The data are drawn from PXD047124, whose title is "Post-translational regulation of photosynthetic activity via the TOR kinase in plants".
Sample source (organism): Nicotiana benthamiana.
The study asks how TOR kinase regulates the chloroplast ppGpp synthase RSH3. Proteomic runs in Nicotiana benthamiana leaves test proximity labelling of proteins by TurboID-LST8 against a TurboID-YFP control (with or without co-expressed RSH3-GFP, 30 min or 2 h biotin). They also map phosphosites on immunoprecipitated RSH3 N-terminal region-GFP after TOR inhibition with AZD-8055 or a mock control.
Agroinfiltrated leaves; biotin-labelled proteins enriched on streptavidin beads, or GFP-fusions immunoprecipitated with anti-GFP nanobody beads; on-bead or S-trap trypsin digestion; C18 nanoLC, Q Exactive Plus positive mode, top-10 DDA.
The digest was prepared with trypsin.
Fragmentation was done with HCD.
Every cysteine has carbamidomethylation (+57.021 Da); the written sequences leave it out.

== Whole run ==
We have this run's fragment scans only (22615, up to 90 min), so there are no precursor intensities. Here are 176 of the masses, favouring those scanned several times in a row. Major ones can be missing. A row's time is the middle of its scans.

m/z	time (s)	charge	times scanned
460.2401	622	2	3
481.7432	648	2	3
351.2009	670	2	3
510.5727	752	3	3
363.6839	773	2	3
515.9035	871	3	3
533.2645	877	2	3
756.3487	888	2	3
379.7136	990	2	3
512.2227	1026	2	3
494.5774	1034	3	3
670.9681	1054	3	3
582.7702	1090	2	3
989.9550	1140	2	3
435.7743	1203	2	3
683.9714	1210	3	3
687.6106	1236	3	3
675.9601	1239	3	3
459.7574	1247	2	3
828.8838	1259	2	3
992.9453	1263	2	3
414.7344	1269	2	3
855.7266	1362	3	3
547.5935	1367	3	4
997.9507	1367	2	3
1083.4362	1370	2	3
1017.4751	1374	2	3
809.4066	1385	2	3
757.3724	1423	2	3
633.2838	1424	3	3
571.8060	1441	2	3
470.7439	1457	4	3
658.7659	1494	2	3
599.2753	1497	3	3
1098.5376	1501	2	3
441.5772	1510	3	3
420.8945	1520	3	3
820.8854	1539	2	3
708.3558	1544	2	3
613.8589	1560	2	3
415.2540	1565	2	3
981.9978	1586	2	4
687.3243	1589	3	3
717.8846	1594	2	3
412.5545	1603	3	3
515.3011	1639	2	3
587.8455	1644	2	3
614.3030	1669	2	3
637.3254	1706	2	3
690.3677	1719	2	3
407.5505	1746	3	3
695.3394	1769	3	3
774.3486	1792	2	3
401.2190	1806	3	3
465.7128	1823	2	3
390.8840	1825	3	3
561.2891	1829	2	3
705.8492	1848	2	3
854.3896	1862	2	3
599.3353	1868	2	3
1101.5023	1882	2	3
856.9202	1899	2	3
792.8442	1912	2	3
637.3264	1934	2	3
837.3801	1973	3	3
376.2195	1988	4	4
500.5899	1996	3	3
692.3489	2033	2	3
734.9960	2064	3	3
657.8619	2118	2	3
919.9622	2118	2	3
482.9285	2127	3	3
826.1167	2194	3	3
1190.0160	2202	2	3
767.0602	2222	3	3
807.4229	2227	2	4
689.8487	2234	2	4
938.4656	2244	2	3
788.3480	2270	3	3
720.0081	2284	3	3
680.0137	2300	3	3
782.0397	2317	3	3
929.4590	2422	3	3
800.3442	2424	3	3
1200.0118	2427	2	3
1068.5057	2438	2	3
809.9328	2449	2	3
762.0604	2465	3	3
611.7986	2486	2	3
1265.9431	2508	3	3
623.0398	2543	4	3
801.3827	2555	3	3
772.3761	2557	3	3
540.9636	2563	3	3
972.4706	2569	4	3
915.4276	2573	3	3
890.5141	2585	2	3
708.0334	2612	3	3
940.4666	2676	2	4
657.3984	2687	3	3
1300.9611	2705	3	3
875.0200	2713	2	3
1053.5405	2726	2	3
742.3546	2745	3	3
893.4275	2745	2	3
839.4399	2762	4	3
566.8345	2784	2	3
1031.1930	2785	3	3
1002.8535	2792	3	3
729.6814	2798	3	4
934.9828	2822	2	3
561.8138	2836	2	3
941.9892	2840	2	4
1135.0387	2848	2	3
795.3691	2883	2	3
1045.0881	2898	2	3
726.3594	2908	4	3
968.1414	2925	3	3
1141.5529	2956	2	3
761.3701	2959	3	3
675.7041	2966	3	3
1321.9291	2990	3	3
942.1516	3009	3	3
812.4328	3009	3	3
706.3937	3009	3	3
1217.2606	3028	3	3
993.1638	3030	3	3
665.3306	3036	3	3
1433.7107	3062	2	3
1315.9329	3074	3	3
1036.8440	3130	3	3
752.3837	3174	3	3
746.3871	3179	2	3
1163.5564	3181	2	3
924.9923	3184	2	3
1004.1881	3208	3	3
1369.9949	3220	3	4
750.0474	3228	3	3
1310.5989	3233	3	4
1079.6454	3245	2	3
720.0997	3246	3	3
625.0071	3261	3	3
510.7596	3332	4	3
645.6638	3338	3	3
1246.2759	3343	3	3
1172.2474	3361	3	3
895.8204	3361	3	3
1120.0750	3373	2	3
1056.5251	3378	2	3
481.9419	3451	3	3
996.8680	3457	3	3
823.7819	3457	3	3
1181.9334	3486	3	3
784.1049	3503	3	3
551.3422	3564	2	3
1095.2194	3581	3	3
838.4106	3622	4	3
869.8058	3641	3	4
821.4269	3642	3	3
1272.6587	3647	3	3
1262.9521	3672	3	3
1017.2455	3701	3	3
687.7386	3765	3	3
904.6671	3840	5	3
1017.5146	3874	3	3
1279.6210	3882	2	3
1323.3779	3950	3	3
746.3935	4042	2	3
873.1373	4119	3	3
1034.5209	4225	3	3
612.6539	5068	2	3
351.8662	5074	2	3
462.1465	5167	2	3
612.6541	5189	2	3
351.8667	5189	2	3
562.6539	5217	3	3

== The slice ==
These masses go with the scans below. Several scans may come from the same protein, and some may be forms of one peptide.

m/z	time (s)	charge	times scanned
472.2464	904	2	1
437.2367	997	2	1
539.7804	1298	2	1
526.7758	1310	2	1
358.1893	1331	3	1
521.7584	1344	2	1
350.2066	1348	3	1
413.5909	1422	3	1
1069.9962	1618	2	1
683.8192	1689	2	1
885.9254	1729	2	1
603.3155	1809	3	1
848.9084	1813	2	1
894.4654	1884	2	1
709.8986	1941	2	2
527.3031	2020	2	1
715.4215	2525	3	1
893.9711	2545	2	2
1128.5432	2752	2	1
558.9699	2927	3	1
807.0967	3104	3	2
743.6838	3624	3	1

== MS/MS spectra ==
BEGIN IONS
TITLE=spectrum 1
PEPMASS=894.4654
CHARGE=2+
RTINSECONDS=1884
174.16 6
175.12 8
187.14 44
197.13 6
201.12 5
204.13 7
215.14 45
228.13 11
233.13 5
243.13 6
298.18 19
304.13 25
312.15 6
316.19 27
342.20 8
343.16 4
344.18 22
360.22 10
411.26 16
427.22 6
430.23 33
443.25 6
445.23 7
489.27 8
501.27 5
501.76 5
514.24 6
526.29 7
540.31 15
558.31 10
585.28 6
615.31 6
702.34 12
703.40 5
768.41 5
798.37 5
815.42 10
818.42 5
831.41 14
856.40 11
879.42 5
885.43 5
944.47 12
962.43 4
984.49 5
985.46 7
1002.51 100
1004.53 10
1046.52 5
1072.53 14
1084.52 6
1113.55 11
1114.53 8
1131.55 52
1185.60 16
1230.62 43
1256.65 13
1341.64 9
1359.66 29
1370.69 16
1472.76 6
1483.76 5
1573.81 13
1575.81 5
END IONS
Interpreted peaks: 204.13 = y2, 304.13 = b3, 430.23 = y4, 501.27 = y5, 514.24 = b5-17, 585.28 = b6-17, 615.31 = y6, 702.34 = y7, 815.42 = y8, 885.43 = prec-17(2+), 944.47 = y9, 1072.53 = y10, 1185.60 = y11, 1256.65 = y12, 1370.69 = y13, 1483.76 = y14
ID: VGM[Oxidation]INALQELSNAPEGK picked at isotope +1 (probable, 90%)
From: Translational activator GCN1 isoform X1 (LOC104225374, A0A1U7WMG3, Nicotiana sylvestris)

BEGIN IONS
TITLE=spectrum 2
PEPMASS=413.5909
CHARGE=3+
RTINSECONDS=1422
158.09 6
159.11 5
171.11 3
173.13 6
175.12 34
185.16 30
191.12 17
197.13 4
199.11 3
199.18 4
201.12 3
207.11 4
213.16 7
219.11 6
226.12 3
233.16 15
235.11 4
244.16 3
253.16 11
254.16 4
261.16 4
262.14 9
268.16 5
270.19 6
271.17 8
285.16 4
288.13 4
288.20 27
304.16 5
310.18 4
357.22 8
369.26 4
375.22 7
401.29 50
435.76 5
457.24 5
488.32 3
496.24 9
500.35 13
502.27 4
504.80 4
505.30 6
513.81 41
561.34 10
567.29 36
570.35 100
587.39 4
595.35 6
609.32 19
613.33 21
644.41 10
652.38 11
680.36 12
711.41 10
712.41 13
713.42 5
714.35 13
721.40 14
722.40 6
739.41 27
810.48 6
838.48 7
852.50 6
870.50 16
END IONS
Interpreted peaks: 158.09 = y1-17, 175.12 = y1, 185.16 = a2, 213.16 = b2, 254.16 = int. RP, 270.19 = y2-18, 271.17 = y2-17, 288.20 = y2, 369.26 = b3, 401.29 = y3, 435.76 = y8(2+), 500.35 = y4, 504.80 = y9-18(2+), 505.30 = y9-17(2+), 513.81 = y9(2+), 561.34 = y10-18(2+), 570.35 = y10(2+), 587.39 = y5, 595.35 = b5, 644.41 = y6, 652.38 = b6, 711.41 = a7, 721.40 = b7-18, 739.41 = b7, 810.48 = a8, 838.48 = b8, 852.50 = y8-18, 870.50 = y8
ID: VLRPEGSVILR (confident, 99%)
From: Methyltransferase (B2D077, Nicotiana benthamiana)

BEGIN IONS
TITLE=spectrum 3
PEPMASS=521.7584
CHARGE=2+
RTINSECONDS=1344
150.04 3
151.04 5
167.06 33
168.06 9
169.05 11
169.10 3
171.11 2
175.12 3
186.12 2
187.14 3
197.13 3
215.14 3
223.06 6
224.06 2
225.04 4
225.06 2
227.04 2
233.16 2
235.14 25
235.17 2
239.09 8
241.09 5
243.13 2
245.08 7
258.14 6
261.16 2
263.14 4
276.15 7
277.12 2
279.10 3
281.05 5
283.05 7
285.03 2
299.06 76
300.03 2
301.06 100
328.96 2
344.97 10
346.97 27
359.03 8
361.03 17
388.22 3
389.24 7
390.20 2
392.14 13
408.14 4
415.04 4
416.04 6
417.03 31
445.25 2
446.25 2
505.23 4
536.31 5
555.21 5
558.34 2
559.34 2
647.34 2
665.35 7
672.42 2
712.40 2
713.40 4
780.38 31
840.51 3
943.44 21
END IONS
Interpreted peaks: 235.14 = a2, 258.14 = y2-18, 263.14 = b2, 276.15 = y2, 389.24 = y3, 536.31 = y4, 647.34 = y5-18, 665.35 = y5, 780.38 = y6, 943.44 = y7
ID: VYDEFIEK (likely, 65%); VYDEFLEK (unlikely, 30%)
From: Aldehyde dehydrogenase family 2 member B4, mitochondrial isoform X1 (LOC107797234, A0A1S4AFY8, Nicotiana tabacum)

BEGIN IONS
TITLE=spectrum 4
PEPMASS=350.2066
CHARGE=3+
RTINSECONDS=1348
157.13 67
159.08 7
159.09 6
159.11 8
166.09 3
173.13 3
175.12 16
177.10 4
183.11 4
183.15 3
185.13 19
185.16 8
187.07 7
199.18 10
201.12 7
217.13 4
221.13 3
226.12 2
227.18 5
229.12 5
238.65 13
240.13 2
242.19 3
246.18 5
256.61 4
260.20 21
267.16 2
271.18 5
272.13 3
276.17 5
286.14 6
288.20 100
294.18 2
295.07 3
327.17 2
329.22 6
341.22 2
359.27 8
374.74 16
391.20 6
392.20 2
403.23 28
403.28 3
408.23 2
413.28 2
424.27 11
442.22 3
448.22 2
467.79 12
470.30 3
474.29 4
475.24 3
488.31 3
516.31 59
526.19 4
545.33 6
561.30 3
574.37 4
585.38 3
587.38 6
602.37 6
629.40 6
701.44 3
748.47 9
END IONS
Interpreted peaks: 242.19 = y2-18, 260.20 = y2, 276.17 = b2, 359.27 = y3, 391.20 = b3, 470.30 = y4-18, 488.31 = y4, 545.33 = y5, 561.30 = b5
ID: FKDIGEVIK (probable, 90%)
From: Aldehyde dehydrogenase family 2 member B4, mitochondrial isoform X1 (LOC107797234, A0A1S4AFY8, Nicotiana tabacum)

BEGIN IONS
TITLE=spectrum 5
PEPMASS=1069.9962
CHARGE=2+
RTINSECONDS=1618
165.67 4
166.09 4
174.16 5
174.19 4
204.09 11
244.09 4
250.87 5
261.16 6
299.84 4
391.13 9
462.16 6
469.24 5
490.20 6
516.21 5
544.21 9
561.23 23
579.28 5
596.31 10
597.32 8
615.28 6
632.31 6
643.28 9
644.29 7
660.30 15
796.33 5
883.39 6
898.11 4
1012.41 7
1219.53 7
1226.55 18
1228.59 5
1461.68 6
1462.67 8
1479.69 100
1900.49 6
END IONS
Interpreted peaks: 244.09 = int. NE, 261.16 = y2, 391.13 = int. NEM[Oxidation], 462.16 = int. ANEM[Oxidation], 490.20 = int. NEM[Oxidation]V, 544.21 = b5-17, 561.23 = b5, 596.31 = b6-64, 597.32 = int. PGVTIE, 615.28 = y5-18, 632.31 = a6, 643.28 = b6-17, 660.30 = b6, 796.33 = y6, 883.39 = y7, 1012.41 = y8, 1226.55 = y10, 1461.68 = y13-18, 1462.67 = y13-17, 1479.69 = y13
ID: VANEM[Oxidation]VPGVTIESYQEDNK (probable, 90%)
From: Methyltransferase (B2D077, Nicotiana benthamiana)

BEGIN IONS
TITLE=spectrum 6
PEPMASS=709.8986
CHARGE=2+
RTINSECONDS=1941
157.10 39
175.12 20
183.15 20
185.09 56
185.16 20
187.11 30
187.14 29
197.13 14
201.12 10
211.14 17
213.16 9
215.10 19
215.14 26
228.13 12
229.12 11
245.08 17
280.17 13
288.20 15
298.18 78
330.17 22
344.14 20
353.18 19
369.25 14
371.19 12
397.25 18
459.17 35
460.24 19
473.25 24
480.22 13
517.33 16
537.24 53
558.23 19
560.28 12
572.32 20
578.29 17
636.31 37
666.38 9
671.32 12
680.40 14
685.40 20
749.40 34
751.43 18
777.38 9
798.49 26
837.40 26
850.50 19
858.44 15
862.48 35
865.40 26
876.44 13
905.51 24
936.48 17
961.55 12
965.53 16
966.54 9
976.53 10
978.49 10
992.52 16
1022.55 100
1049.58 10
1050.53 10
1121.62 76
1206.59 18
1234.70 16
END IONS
Interpreted peaks: 157.10 = a2, 185.09 = b2, 280.17 = b3-18, 298.18 = b3, 369.25 = a4, 371.19 = int. VGDV, 397.25 = b4, 517.33 = y5, 666.38 = y13(2+), 680.40 = y6, 751.43 = y7, 850.50 = y8, 965.53 = y9, 1022.55 = y10, 1121.62 = y11, 1234.70 = y12
ID: SPIVGDVAYGTLVK (confident, 99%)
From: Translational activator GCN1 isoform X1 (LOC104225374, A0A1U7WMG3, Nicotiana sylvestris)

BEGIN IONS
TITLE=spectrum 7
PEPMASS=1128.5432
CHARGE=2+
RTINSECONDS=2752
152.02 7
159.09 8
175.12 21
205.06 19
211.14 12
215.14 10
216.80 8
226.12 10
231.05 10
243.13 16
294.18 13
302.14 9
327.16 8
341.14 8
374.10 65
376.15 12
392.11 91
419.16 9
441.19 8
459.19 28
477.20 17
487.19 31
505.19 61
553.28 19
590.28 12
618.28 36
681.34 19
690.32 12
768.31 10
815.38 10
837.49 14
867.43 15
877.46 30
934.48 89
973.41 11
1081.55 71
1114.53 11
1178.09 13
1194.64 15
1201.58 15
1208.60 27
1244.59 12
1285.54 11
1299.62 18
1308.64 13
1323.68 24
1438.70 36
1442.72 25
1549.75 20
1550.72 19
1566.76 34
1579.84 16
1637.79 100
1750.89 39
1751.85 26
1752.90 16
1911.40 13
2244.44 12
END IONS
Interpreted peaks: 215.14 = int. EI-28, 243.13 = int. EI, 294.18 = y2, 374.10 = b3-18, 376.15 = int. DM[Oxidation]L, 392.11 = b3, 477.20 = a4, 487.19 = b4-18, 505.19 = b4, 553.28 = y4, 590.28 = a5, 618.28 = b5, 681.34 = y5, 867.43 = y15-17(2+), 877.46 = y7, 934.48 = y8, 1081.55 = y9, 1194.64 = y10, 1323.68 = y11, 1438.70 = y12, 1549.75 = y13-17, 1566.76 = y13, 1637.79 = y14, 1750.89 = y15
ID: EDM[Oxidation]LIAQDEIFGPVQCVFK picked at isotope +1 (confident, 99%)
From: Aldehyde dehydrogenase family 2 member B4, mitochondrial isoform X1 (LOC107797234, A0A1S4AFY8, Nicotiana tabacum)

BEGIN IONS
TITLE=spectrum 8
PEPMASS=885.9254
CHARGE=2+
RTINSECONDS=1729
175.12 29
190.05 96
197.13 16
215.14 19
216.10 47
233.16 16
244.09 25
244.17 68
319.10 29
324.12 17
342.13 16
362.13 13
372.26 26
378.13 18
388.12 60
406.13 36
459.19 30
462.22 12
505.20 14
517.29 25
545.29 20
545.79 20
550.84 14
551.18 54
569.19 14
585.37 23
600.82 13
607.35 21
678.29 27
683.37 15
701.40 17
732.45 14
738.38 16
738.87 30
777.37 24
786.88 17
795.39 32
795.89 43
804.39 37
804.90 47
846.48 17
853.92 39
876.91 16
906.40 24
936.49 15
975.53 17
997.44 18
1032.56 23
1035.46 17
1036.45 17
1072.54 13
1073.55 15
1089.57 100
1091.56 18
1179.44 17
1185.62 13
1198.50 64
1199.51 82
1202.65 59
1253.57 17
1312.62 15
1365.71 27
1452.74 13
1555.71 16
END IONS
Interpreted peaks: 190.05 = b1, 216.10 = int. NE-28, 244.09 = int. NE, 244.17 = y2, 319.10 = b2, 342.13 = b3-64, 372.26 = y3, 378.13 = a3, 388.12 = b3-18, 406.13 = b3, 545.29 = y10(2+), 545.79 = y10(2+)+i, 551.18 = b4-18, 569.19 = b4, 585.37 = y6, 683.37 = y12(2+), 732.45 = y7, 846.48 = y8, 853.92 = prec-64(2+), 876.91 = prec-18(2+), 975.53 = y9, 1072.54 = y10-17, 1089.57 = y10, 1185.62 = y11-17, 1202.65 = y11, 1365.71 = y12, 1452.74 = y13
ID: [Acetyl]-M[Oxidation]ESYLNENFGGVKPK (confident, 99%)
From: Calcium-transporting ATPase 2, plasma membrane-type-like (LOC107801508, A0AC58SZP1, Nicotiana tabacum)

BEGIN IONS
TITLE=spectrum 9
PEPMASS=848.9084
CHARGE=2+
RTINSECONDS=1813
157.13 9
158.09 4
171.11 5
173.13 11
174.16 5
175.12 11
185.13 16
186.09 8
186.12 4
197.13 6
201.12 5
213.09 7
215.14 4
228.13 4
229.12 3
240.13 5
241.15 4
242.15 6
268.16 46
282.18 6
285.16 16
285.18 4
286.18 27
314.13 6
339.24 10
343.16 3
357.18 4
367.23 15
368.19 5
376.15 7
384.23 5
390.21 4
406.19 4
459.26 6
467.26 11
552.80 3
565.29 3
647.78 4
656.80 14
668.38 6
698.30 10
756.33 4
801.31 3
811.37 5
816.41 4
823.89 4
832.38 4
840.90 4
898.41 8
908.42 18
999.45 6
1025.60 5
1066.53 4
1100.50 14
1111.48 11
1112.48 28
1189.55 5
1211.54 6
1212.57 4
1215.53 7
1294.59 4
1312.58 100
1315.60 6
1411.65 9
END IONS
Interpreted peaks: 157.13 = a2, 158.09 = y1-17, 173.13 = int. TV-28, 175.12 = y1, 185.13 = b2, 197.13 = int. VP, 201.12 = int. TV, 213.09 = int. PD, 215.14 = int. LT, 268.16 = b3-18, 286.18 = b3, 314.13 = int. PDT, 367.23 = b4-18, 406.19 = y3, 647.78 = y11-18(2+), 656.80 = y11(2+), 698.30 = y5, 811.37 = y6, 898.41 = y7, 999.45 = y8, 1100.50 = y9, 1215.53 = y10, 1312.58 = y11, 1411.65 = y12
ID: ALTVPDTTSIYEACR (probable, 90%)
From: CBS domain-containing protein CBSCBSPB5-like (LOC104222767, A0A1U7VX48, Nicotiana sylvestris)

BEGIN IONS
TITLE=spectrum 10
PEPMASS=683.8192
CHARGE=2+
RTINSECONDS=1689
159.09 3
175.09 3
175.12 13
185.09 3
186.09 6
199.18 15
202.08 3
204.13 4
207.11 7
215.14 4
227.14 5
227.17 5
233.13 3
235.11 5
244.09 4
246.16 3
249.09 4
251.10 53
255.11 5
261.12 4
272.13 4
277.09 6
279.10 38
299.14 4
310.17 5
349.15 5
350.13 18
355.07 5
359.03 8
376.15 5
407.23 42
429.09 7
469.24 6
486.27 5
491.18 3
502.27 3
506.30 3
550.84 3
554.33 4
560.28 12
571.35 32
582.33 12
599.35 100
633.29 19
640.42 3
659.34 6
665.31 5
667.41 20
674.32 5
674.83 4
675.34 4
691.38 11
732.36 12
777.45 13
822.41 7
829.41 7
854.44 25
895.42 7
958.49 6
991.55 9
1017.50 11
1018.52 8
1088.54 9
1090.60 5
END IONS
Interpreted peaks: 251.10 = a2, 279.10 = b2, 310.17 = y2, 349.15 = int. YAN, 350.13 = b3, 407.23 = y3, 506.30 = y4, 691.38 = y6, 854.44 = y7, 1017.50 = y8, 1088.54 = y9
ID: DYAYYANVPYK (confident, 99%)
From: Methyltransferase (B2D077, Nicotiana benthamiana)

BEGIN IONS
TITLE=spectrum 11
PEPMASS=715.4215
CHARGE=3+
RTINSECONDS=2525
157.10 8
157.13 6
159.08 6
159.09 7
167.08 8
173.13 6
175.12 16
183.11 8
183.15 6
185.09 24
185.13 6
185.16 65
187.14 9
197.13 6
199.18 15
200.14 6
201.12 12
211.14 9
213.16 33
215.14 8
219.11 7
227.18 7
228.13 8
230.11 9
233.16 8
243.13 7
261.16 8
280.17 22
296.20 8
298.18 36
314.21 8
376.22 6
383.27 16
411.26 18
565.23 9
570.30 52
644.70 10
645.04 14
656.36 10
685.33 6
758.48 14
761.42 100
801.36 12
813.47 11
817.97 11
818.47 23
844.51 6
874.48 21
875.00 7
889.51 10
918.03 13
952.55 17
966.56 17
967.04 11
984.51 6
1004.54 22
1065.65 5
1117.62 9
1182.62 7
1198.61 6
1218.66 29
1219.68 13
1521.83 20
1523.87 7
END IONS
Interpreted peaks: 175.12 = y1, 185.16 = a2, 213.16 = b2, 280.17 = int. LPS-18, 298.18 = int. LPS, 411.26 = int. LPSI, 570.30 = y5, 644.70 = y18(3+), 645.04 = y18(3+)+i, 656.36 = y12(2+), 685.33 = y6, 761.42 = y14(2+), 817.97 = y15(2+), 918.03 = y17(2+), 966.56 = y18(2+), 1198.61 = y11, 1521.83 = y14
ID: VLPSIIPILSQGLKDPNPSR (probable, 90%)
From: Translational activator GCN1 isoform X1 (LOC104225374, A0A1U7WMG3, Nicotiana sylvestris)
Probable second peptide in the scan: VITLDMGLLVAGTK/2 at m/z 715.92, with 314.21 = b3, 376.22 = y4, 758.48 = y8, 889.51 = y9, 1004.54 = y10, 1117.62 = y11

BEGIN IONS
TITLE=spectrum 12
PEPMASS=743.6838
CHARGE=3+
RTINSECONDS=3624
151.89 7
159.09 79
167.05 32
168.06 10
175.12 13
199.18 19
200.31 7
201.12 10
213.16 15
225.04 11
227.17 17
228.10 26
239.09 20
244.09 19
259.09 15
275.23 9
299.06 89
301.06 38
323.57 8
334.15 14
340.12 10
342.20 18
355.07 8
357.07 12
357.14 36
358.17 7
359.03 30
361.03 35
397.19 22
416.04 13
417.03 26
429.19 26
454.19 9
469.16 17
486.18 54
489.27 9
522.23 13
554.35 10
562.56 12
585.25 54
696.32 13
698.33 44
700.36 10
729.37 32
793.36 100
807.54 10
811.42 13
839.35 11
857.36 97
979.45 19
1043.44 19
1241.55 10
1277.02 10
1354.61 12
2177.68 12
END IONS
Interpreted peaks: 159.09 = immonium W, 175.12 = y1, 228.10 = b2, 340.12 = b3-17, 342.20 = int. EVI, 357.14 = b3, 397.19 = y7-64(2+), 429.19 = y7(2+), 469.16 = b4-17, 486.18 = b4, 489.27 = int. LLDF, 522.23 = y8(2+), 585.25 = b5, 698.33 = b6, 793.36 = y7-64, 811.42 = b7, 839.35 = y7-18, 857.36 = y7, 1043.44 = y8, 1354.61 = y11-64
ID: [Acetyl]-ANEEVILLDFWPSM[Oxidation]FGM[Oxidation]R (confident, 99%)
From: Probable glutathione S-transferase (Q03666, Nicotiana tabacum) (or a close relative)

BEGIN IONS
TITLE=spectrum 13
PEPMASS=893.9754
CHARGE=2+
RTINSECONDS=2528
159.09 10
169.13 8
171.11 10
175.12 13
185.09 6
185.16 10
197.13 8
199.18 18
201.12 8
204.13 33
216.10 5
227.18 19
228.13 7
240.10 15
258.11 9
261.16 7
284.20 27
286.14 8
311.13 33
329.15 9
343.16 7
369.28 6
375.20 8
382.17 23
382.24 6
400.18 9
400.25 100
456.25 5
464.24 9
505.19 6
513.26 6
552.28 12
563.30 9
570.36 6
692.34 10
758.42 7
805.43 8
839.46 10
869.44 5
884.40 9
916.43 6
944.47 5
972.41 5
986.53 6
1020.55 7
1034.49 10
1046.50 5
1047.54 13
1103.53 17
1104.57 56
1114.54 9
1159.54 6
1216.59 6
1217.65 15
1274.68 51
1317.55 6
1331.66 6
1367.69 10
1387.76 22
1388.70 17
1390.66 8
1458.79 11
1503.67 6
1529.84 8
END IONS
Interpreted peaks: 228.13 = int. GLG, 240.10 = b2-18, 258.11 = b2, 284.20 = int. LGL, 311.13 = b3-18, 329.15 = b3, 382.17 = b4-18, 400.18 = b4, 464.24 = y4, 513.26 = b5, 552.28 = b6-18, 563.30 = y5, 692.34 = y6, 805.43 = y7, 869.44 = b9, 1047.54 = y9, 1104.57 = y10, 1217.65 = y11, 1274.68 = y12, 1387.76 = y13, 1458.79 = y14, 1529.84 = y15
ID: EQAALGLGELIEVTSEK (confident, 99%)
From: Translational activator GCN1 isoform X1 (LOC104225374, A0A1U7WMG3, Nicotiana sylvestris)

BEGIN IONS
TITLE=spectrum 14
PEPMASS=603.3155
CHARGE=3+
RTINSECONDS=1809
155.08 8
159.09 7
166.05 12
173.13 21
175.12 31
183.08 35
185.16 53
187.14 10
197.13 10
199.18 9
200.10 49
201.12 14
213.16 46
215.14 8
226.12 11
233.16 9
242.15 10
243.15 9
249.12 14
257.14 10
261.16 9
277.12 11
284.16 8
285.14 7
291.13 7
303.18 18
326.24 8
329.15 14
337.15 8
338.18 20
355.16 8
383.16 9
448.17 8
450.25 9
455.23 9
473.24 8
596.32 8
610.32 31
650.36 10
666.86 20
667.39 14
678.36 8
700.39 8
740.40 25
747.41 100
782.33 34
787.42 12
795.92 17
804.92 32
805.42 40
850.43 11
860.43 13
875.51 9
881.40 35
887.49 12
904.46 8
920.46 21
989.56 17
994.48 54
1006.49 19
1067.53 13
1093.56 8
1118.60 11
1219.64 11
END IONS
Interpreted peaks: 175.12 = y1, 183.08 = b2-17, 200.10 = b2, 303.18 = y2, 329.15 = b3, 450.25 = y3, 473.24 = int. TENK, 610.32 = y10(2+), 650.36 = y5, 666.86 = y11(2+), 740.40 = y12(2+), 747.41 = y6, 795.92 = y13-18(2+), 804.92 = y13(2+), 805.42 = y13(2+)+i, 860.43 = y14-17(2+), 875.51 = y7, 989.56 = y8, 1118.60 = y9, 1219.64 = y10
ID: AQEFLTENKPSLFQR (confident, 99%)
From: Sulfate transporter 4.1, chloroplastic-like (LOC104227828, A0A1U7WMG2, Nicotiana sylvestris)
Probable second peptide in the scan: IVIVDVDDYR/2 at m/z 603.82, with 213.16 = b2, 326.24 = b3, 338.18 = y2, 782.33 = y6, 881.40 = y7, 994.48 = y8, 1093.56 = y9

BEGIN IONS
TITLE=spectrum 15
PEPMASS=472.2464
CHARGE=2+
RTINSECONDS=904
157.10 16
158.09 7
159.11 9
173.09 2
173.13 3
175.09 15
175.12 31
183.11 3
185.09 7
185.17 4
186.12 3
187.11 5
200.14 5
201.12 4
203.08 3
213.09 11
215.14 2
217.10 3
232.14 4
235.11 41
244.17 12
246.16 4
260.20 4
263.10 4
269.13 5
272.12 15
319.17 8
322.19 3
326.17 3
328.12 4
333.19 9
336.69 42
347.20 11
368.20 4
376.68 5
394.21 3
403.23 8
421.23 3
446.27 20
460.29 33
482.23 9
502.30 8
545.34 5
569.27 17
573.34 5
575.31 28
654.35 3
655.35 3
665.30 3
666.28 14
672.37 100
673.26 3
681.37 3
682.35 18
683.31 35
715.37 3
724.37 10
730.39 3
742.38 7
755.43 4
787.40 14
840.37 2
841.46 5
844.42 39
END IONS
Interpreted peaks: 157.10 = b2, 158.09 = y1-17, 173.09 = int. TA, 175.12 = y1, 185.09 = int. DP-28, 213.09 = int. DP, 215.14 = int. LT, 246.16 = y2, 272.12 = b3, 326.17 = int. PDL, 328.12 = int. DPD, 336.69 = y6(2+), 347.20 = y3, 460.29 = y4, 575.31 = y5, 672.37 = y6, 787.40 = y7, 844.42 = y8
ID: VGDPDLTAR (confident, 99%)
From: Cysteine protease inhibitor 8-like (LOC142180295, A0AC58UEJ9, Nicotiana tabacum)
Probable second peptide in the scan: DFNSYGSR/2 at m/z 473.21, with 263.10 = b2, 319.17 = y3, 482.23 = y4, 569.27 = y5, 683.31 = y6

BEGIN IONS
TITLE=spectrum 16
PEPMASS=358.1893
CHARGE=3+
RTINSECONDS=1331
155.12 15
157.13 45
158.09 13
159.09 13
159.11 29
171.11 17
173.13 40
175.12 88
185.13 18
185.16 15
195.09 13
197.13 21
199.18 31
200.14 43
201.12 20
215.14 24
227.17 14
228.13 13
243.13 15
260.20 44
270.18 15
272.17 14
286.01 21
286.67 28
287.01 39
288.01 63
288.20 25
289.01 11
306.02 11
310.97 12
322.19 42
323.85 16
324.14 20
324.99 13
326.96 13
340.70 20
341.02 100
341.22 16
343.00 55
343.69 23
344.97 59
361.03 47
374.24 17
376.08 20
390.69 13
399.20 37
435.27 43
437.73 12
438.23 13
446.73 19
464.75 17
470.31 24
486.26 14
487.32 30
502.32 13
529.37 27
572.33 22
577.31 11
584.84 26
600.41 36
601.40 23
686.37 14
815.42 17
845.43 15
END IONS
Interpreted peaks: 158.09 = y1-17, 175.12 = y1, 286.67 = y4(2+), 322.19 = y2, 343.69 = y5(2+), 399.20 = y6-18(2+), 435.27 = y3, 464.75 = y7(2+), 572.33 = y4, 686.37 = y5, 815.42 = y6
ID: GSLENHLFR (confident, 99%)
From: non-specific serine/threonine protein kinase (LOC104243985, A0A1U7YFJ4, Nicotiana sylvestris)

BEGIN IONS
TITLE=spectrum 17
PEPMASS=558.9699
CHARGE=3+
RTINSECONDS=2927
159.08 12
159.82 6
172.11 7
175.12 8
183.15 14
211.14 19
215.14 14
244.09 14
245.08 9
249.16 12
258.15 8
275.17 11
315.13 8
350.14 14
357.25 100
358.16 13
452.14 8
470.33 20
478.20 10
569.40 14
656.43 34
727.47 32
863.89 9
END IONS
Interpreted peaks: 159.08 = int. AS, 183.15 = int. IP-28, 211.14 = int. IP, 244.09 = b3, 245.08 = int. DE, 258.15 = int. ASV, 315.13 = b4, 350.14 = int. DAY, 357.25 = y3, 358.16 = int. IDE, 470.33 = y4, 478.20 = b5, 569.40 = y5, 656.43 = y6, 727.47 = y7
ID: GADAYIDELASVIPIK (confident, 99%)
From: Methyltransferase (B2D077, Nicotiana benthamiana)

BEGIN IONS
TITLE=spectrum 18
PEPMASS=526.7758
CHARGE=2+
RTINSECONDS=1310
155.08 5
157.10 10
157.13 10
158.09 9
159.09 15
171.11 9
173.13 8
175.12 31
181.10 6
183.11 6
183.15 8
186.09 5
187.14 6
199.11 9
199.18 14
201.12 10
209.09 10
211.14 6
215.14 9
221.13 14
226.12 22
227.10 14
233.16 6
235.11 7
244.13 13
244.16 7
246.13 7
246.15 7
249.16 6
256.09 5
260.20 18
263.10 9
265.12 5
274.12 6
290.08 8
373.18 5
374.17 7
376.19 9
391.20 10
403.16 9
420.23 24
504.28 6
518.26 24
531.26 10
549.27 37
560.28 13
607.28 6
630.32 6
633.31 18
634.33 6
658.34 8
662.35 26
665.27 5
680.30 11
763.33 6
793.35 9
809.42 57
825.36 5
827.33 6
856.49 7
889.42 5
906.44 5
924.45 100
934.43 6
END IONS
Interpreted peaks: 226.12 = b2-18, 227.10 = b2-17, 235.11 = int. DF-28, 244.13 = b2, 246.13 = int. CL-28, 260.20 = y2, 263.10 = int. DF, 274.12 = int. CL, 290.08 = int. EC, 373.18 = b3-18, 374.17 = b3-17, 376.19 = int. DFI, 391.20 = b3, 403.16 = int. IEC, 420.23 = y3, 504.28 = b4, 518.26 = prec-17(2+), 531.26 = y4-18, 549.27 = y4, 662.35 = y5, 793.35 = b6, 809.42 = y6, 889.42 = b7-17, 906.44 = b7, 924.45 = y7
ID: KDFIECLK (confident, 99%)
From: Probable glutathione S-transferase (Q03666, Nicotiana tabacum) (or a close relative)

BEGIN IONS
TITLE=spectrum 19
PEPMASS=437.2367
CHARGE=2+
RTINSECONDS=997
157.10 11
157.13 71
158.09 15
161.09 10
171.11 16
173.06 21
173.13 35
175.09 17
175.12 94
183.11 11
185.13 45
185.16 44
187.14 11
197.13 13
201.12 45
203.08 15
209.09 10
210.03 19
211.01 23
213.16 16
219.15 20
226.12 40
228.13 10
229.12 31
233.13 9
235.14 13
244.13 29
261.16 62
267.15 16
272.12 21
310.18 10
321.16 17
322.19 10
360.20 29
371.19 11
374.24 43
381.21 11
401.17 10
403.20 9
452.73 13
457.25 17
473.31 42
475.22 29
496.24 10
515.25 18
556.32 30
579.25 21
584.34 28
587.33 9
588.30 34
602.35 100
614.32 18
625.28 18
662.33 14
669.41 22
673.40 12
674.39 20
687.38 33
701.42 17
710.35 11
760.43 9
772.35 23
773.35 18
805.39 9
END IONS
Interpreted peaks: 173.06 = b2, 244.13 = a3, 261.16 = y2, 272.12 = b3, 374.24 = y3, 401.17 = b4, 473.31 = y4, 584.34 = y5-18, 602.35 = y5, 701.42 = y6
ID: DGVEVLNK (confident, 99%)
From: Methyltransferase (B2D077, Nicotiana benthamiana)

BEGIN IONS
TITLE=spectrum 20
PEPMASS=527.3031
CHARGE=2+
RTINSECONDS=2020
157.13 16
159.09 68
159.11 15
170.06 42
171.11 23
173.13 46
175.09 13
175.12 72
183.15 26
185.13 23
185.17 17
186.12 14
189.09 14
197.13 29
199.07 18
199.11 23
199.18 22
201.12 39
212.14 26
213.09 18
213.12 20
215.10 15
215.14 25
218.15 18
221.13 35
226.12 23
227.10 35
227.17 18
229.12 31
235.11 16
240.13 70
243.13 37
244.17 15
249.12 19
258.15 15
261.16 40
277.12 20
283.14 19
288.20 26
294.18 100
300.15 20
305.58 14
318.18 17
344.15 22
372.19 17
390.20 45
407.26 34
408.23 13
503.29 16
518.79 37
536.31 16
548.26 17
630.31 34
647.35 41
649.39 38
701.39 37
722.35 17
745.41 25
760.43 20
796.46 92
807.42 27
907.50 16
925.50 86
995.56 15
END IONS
Interpreted peaks: 240.13 = b2-18, 258.15 = b2, 294.18 = y2, 390.20 = int. EFI, 407.26 = y3, 503.29 = int. FIEI, 518.79 = prec-17(2+), 536.31 = y4, 630.31 = b5-17, 647.35 = b5, 649.39 = y5, 760.43 = b6, 796.46 = y6, 907.50 = b7, 925.50 = y7
ID: KEFIEIFK (possible, 50%); KEFLEIFK (possible, 50%)
From: a variant or close relative of Probable glutathione S-transferase (Q03666, Nicotiana tabacum)

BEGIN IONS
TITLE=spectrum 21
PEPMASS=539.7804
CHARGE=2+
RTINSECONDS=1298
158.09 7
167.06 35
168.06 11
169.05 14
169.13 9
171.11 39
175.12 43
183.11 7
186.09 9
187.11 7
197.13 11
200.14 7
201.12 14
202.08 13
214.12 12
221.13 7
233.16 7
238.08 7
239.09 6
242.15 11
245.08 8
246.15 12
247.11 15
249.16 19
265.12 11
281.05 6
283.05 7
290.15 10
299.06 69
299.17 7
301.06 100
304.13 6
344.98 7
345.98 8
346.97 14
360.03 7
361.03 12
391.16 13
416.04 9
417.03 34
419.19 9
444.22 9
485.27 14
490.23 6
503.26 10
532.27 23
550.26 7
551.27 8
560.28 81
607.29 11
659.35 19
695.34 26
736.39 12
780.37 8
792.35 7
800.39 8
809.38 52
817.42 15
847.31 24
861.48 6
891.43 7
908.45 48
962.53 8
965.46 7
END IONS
Interpreted peaks: 158.09 = y1-17, 171.11 = b2, 175.12 = y1, 290.15 = y2, 419.19 = y3, 532.27 = y4, 695.34 = y5, 792.35 = y6-17, 809.38 = y6, 891.43 = y7-17, 908.45 = y7
ID: AVVNYIEDR (confident, 99%)
From: Chloride channel protein (LOC104213640, A0A1U7V924, Nicotiana sylvestris)

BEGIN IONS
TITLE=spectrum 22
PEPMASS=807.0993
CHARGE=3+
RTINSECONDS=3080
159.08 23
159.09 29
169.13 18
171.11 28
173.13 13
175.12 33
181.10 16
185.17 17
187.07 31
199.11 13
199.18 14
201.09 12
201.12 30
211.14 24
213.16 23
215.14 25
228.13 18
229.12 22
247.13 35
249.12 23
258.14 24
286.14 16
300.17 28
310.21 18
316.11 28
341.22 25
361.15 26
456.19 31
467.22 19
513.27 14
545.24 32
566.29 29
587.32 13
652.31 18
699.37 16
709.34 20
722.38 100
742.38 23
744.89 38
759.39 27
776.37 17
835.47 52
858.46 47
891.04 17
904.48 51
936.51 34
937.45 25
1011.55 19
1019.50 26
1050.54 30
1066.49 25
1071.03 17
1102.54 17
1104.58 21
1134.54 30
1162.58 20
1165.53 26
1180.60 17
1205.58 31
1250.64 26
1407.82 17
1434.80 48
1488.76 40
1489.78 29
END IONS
Interpreted peaks: 159.09 = immonium W, 175.12 = y1, 300.17 = b2, 361.15 = int. VM[Oxidation]N, 467.22 = y3, 566.29 = y4, 722.38 = y6, 759.39 = b6, 835.47 = y7, 858.46 = b7, 936.51 = y8, 1050.54 = y9, 1162.58 = y10-17, 1250.64 = y11
ID: LWVM[Oxidation]NVVPTIAENTLGVVYER (probable, 90%)
From: Methyltransferase (B2D077, Nicotiana benthamiana)

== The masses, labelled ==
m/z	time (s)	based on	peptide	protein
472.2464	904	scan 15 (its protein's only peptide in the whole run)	VGDPDLTAR	Cysteine protease inhibitor 8-like (A0AC58UEJ9) (rests on one peptide)
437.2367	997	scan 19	DGVEVLNK	Methyltransferase (B2D077)
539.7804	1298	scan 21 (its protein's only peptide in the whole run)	AVVNYIEDR	Chloride channel protein (A0A1U7V924) (rests on one peptide)
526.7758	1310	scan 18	KDFIECLK	Probable glutathione S-transferase (Q03666) (or a close relative)
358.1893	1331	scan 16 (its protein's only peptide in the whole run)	GSLENHLFR	non-specific serine/threonine protein kinase (A0A1U7YFJ4) (rests on one peptide)
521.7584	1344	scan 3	VYDEFIEK (I or L uncertain)	Aldehyde dehydrogenase family 2 member B4, mitochondrial isoform X1 (A0A1S4AFY8)
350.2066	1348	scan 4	FKDIGEVIK	Aldehyde dehydrogenase family 2 member B4, mitochondrial isoform X1 (A0A1S4AFY8)
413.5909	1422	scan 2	VLRPEGSVILR	Methyltransferase (B2D077)
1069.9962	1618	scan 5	VANEM[Oxidation]VPGVTIESYQEDNK	Methyltransferase (B2D077)
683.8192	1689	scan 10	DYAYYANVPYK	Methyltransferase (B2D077)
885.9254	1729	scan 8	[Acetyl]-M[Oxidation]ESYLNENFGGVKPK	Calcium-transporting ATPase 2, plasma membrane-type-like (A0AC58SZP1)
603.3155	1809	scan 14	AQEFLTENKPSLFQR	Sulfate transporter 4.1, chloroplastic-like (A0A1U7WMG2)
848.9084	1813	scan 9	ALTVPDTTSIYEACR	CBS domain-containing protein CBSCBSPB5-like (A0A1U7VX48)
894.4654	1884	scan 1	VGM[Oxidation]INALQELSNAPEGK picked at isotope +1	Translational activator GCN1 isoform X1 (A0A1U7WMG3)
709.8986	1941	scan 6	SPIVGDVAYGTLVK	Translational activator GCN1 isoform X1 (A0A1U7WMG3)
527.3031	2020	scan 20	KEFIEIFK (I or L uncertain)	a variant or close relative of Probable glutathione S-transferase (Q03666)
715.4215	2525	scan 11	VLPSIIPILSQGLKDPNPSR	Translational activator GCN1 isoform X1 (A0A1U7WMG3)
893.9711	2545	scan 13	EQAALGLGELIEVTSEK	Translational activator GCN1 isoform X1 (A0A1U7WMG3)
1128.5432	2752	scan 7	EDM[Oxidation]LIAQDEIFGPVQCVFK picked at isotope +1	Aldehyde dehydrogenase family 2 member B4, mitochondrial isoform X1 (A0A1S4AFY8)
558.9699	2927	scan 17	GADAYIDELASVIPIK	Methyltransferase (B2D077)
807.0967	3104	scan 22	LWVM[Oxidation]NVVPTIAENTLGVVYER	Methyltransferase (B2D077)
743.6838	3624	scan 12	[Acetyl]-ANEEVILLDFWPSM[Oxidation]FGM[Oxidation]R	Probable glutathione S-transferase (Q03666) (or a close relative)

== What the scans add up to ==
- Scans 1, 6, 11 and 13: 4 peptides of Translational activator GCN1 isoform X1 (LOC104225374, A0A1U7WMG3, Nicotiana sylvestris). These scans cover residues 348-364, 914-927, 1935-1954 and 2262-2278 of its 2648 residues.
- Scans 2, 5, 10, 17, 19 and 22: 6 peptides of Methyltransferase (B2D077, Nicotiana benthamiana). These scans cover residues 148-158, 189-204, 422-440, 483-503 and 551-569 of its 617 residues.
- Scans 3, 4 and 7: 3 peptides of Aldehyde dehydrogenase family 2 member B4, mitochondrial isoform X1 (LOC107797234, A0A1S4AFY8, Nicotiana tabacum). These scans cover residues 349-356 and 426-453 of its 536 residues.
- Scans 12, 18 and 20: 3 peptides of Probable glutathione S-transferase (Q03666, Nicotiana tabacum) or of its close relatives.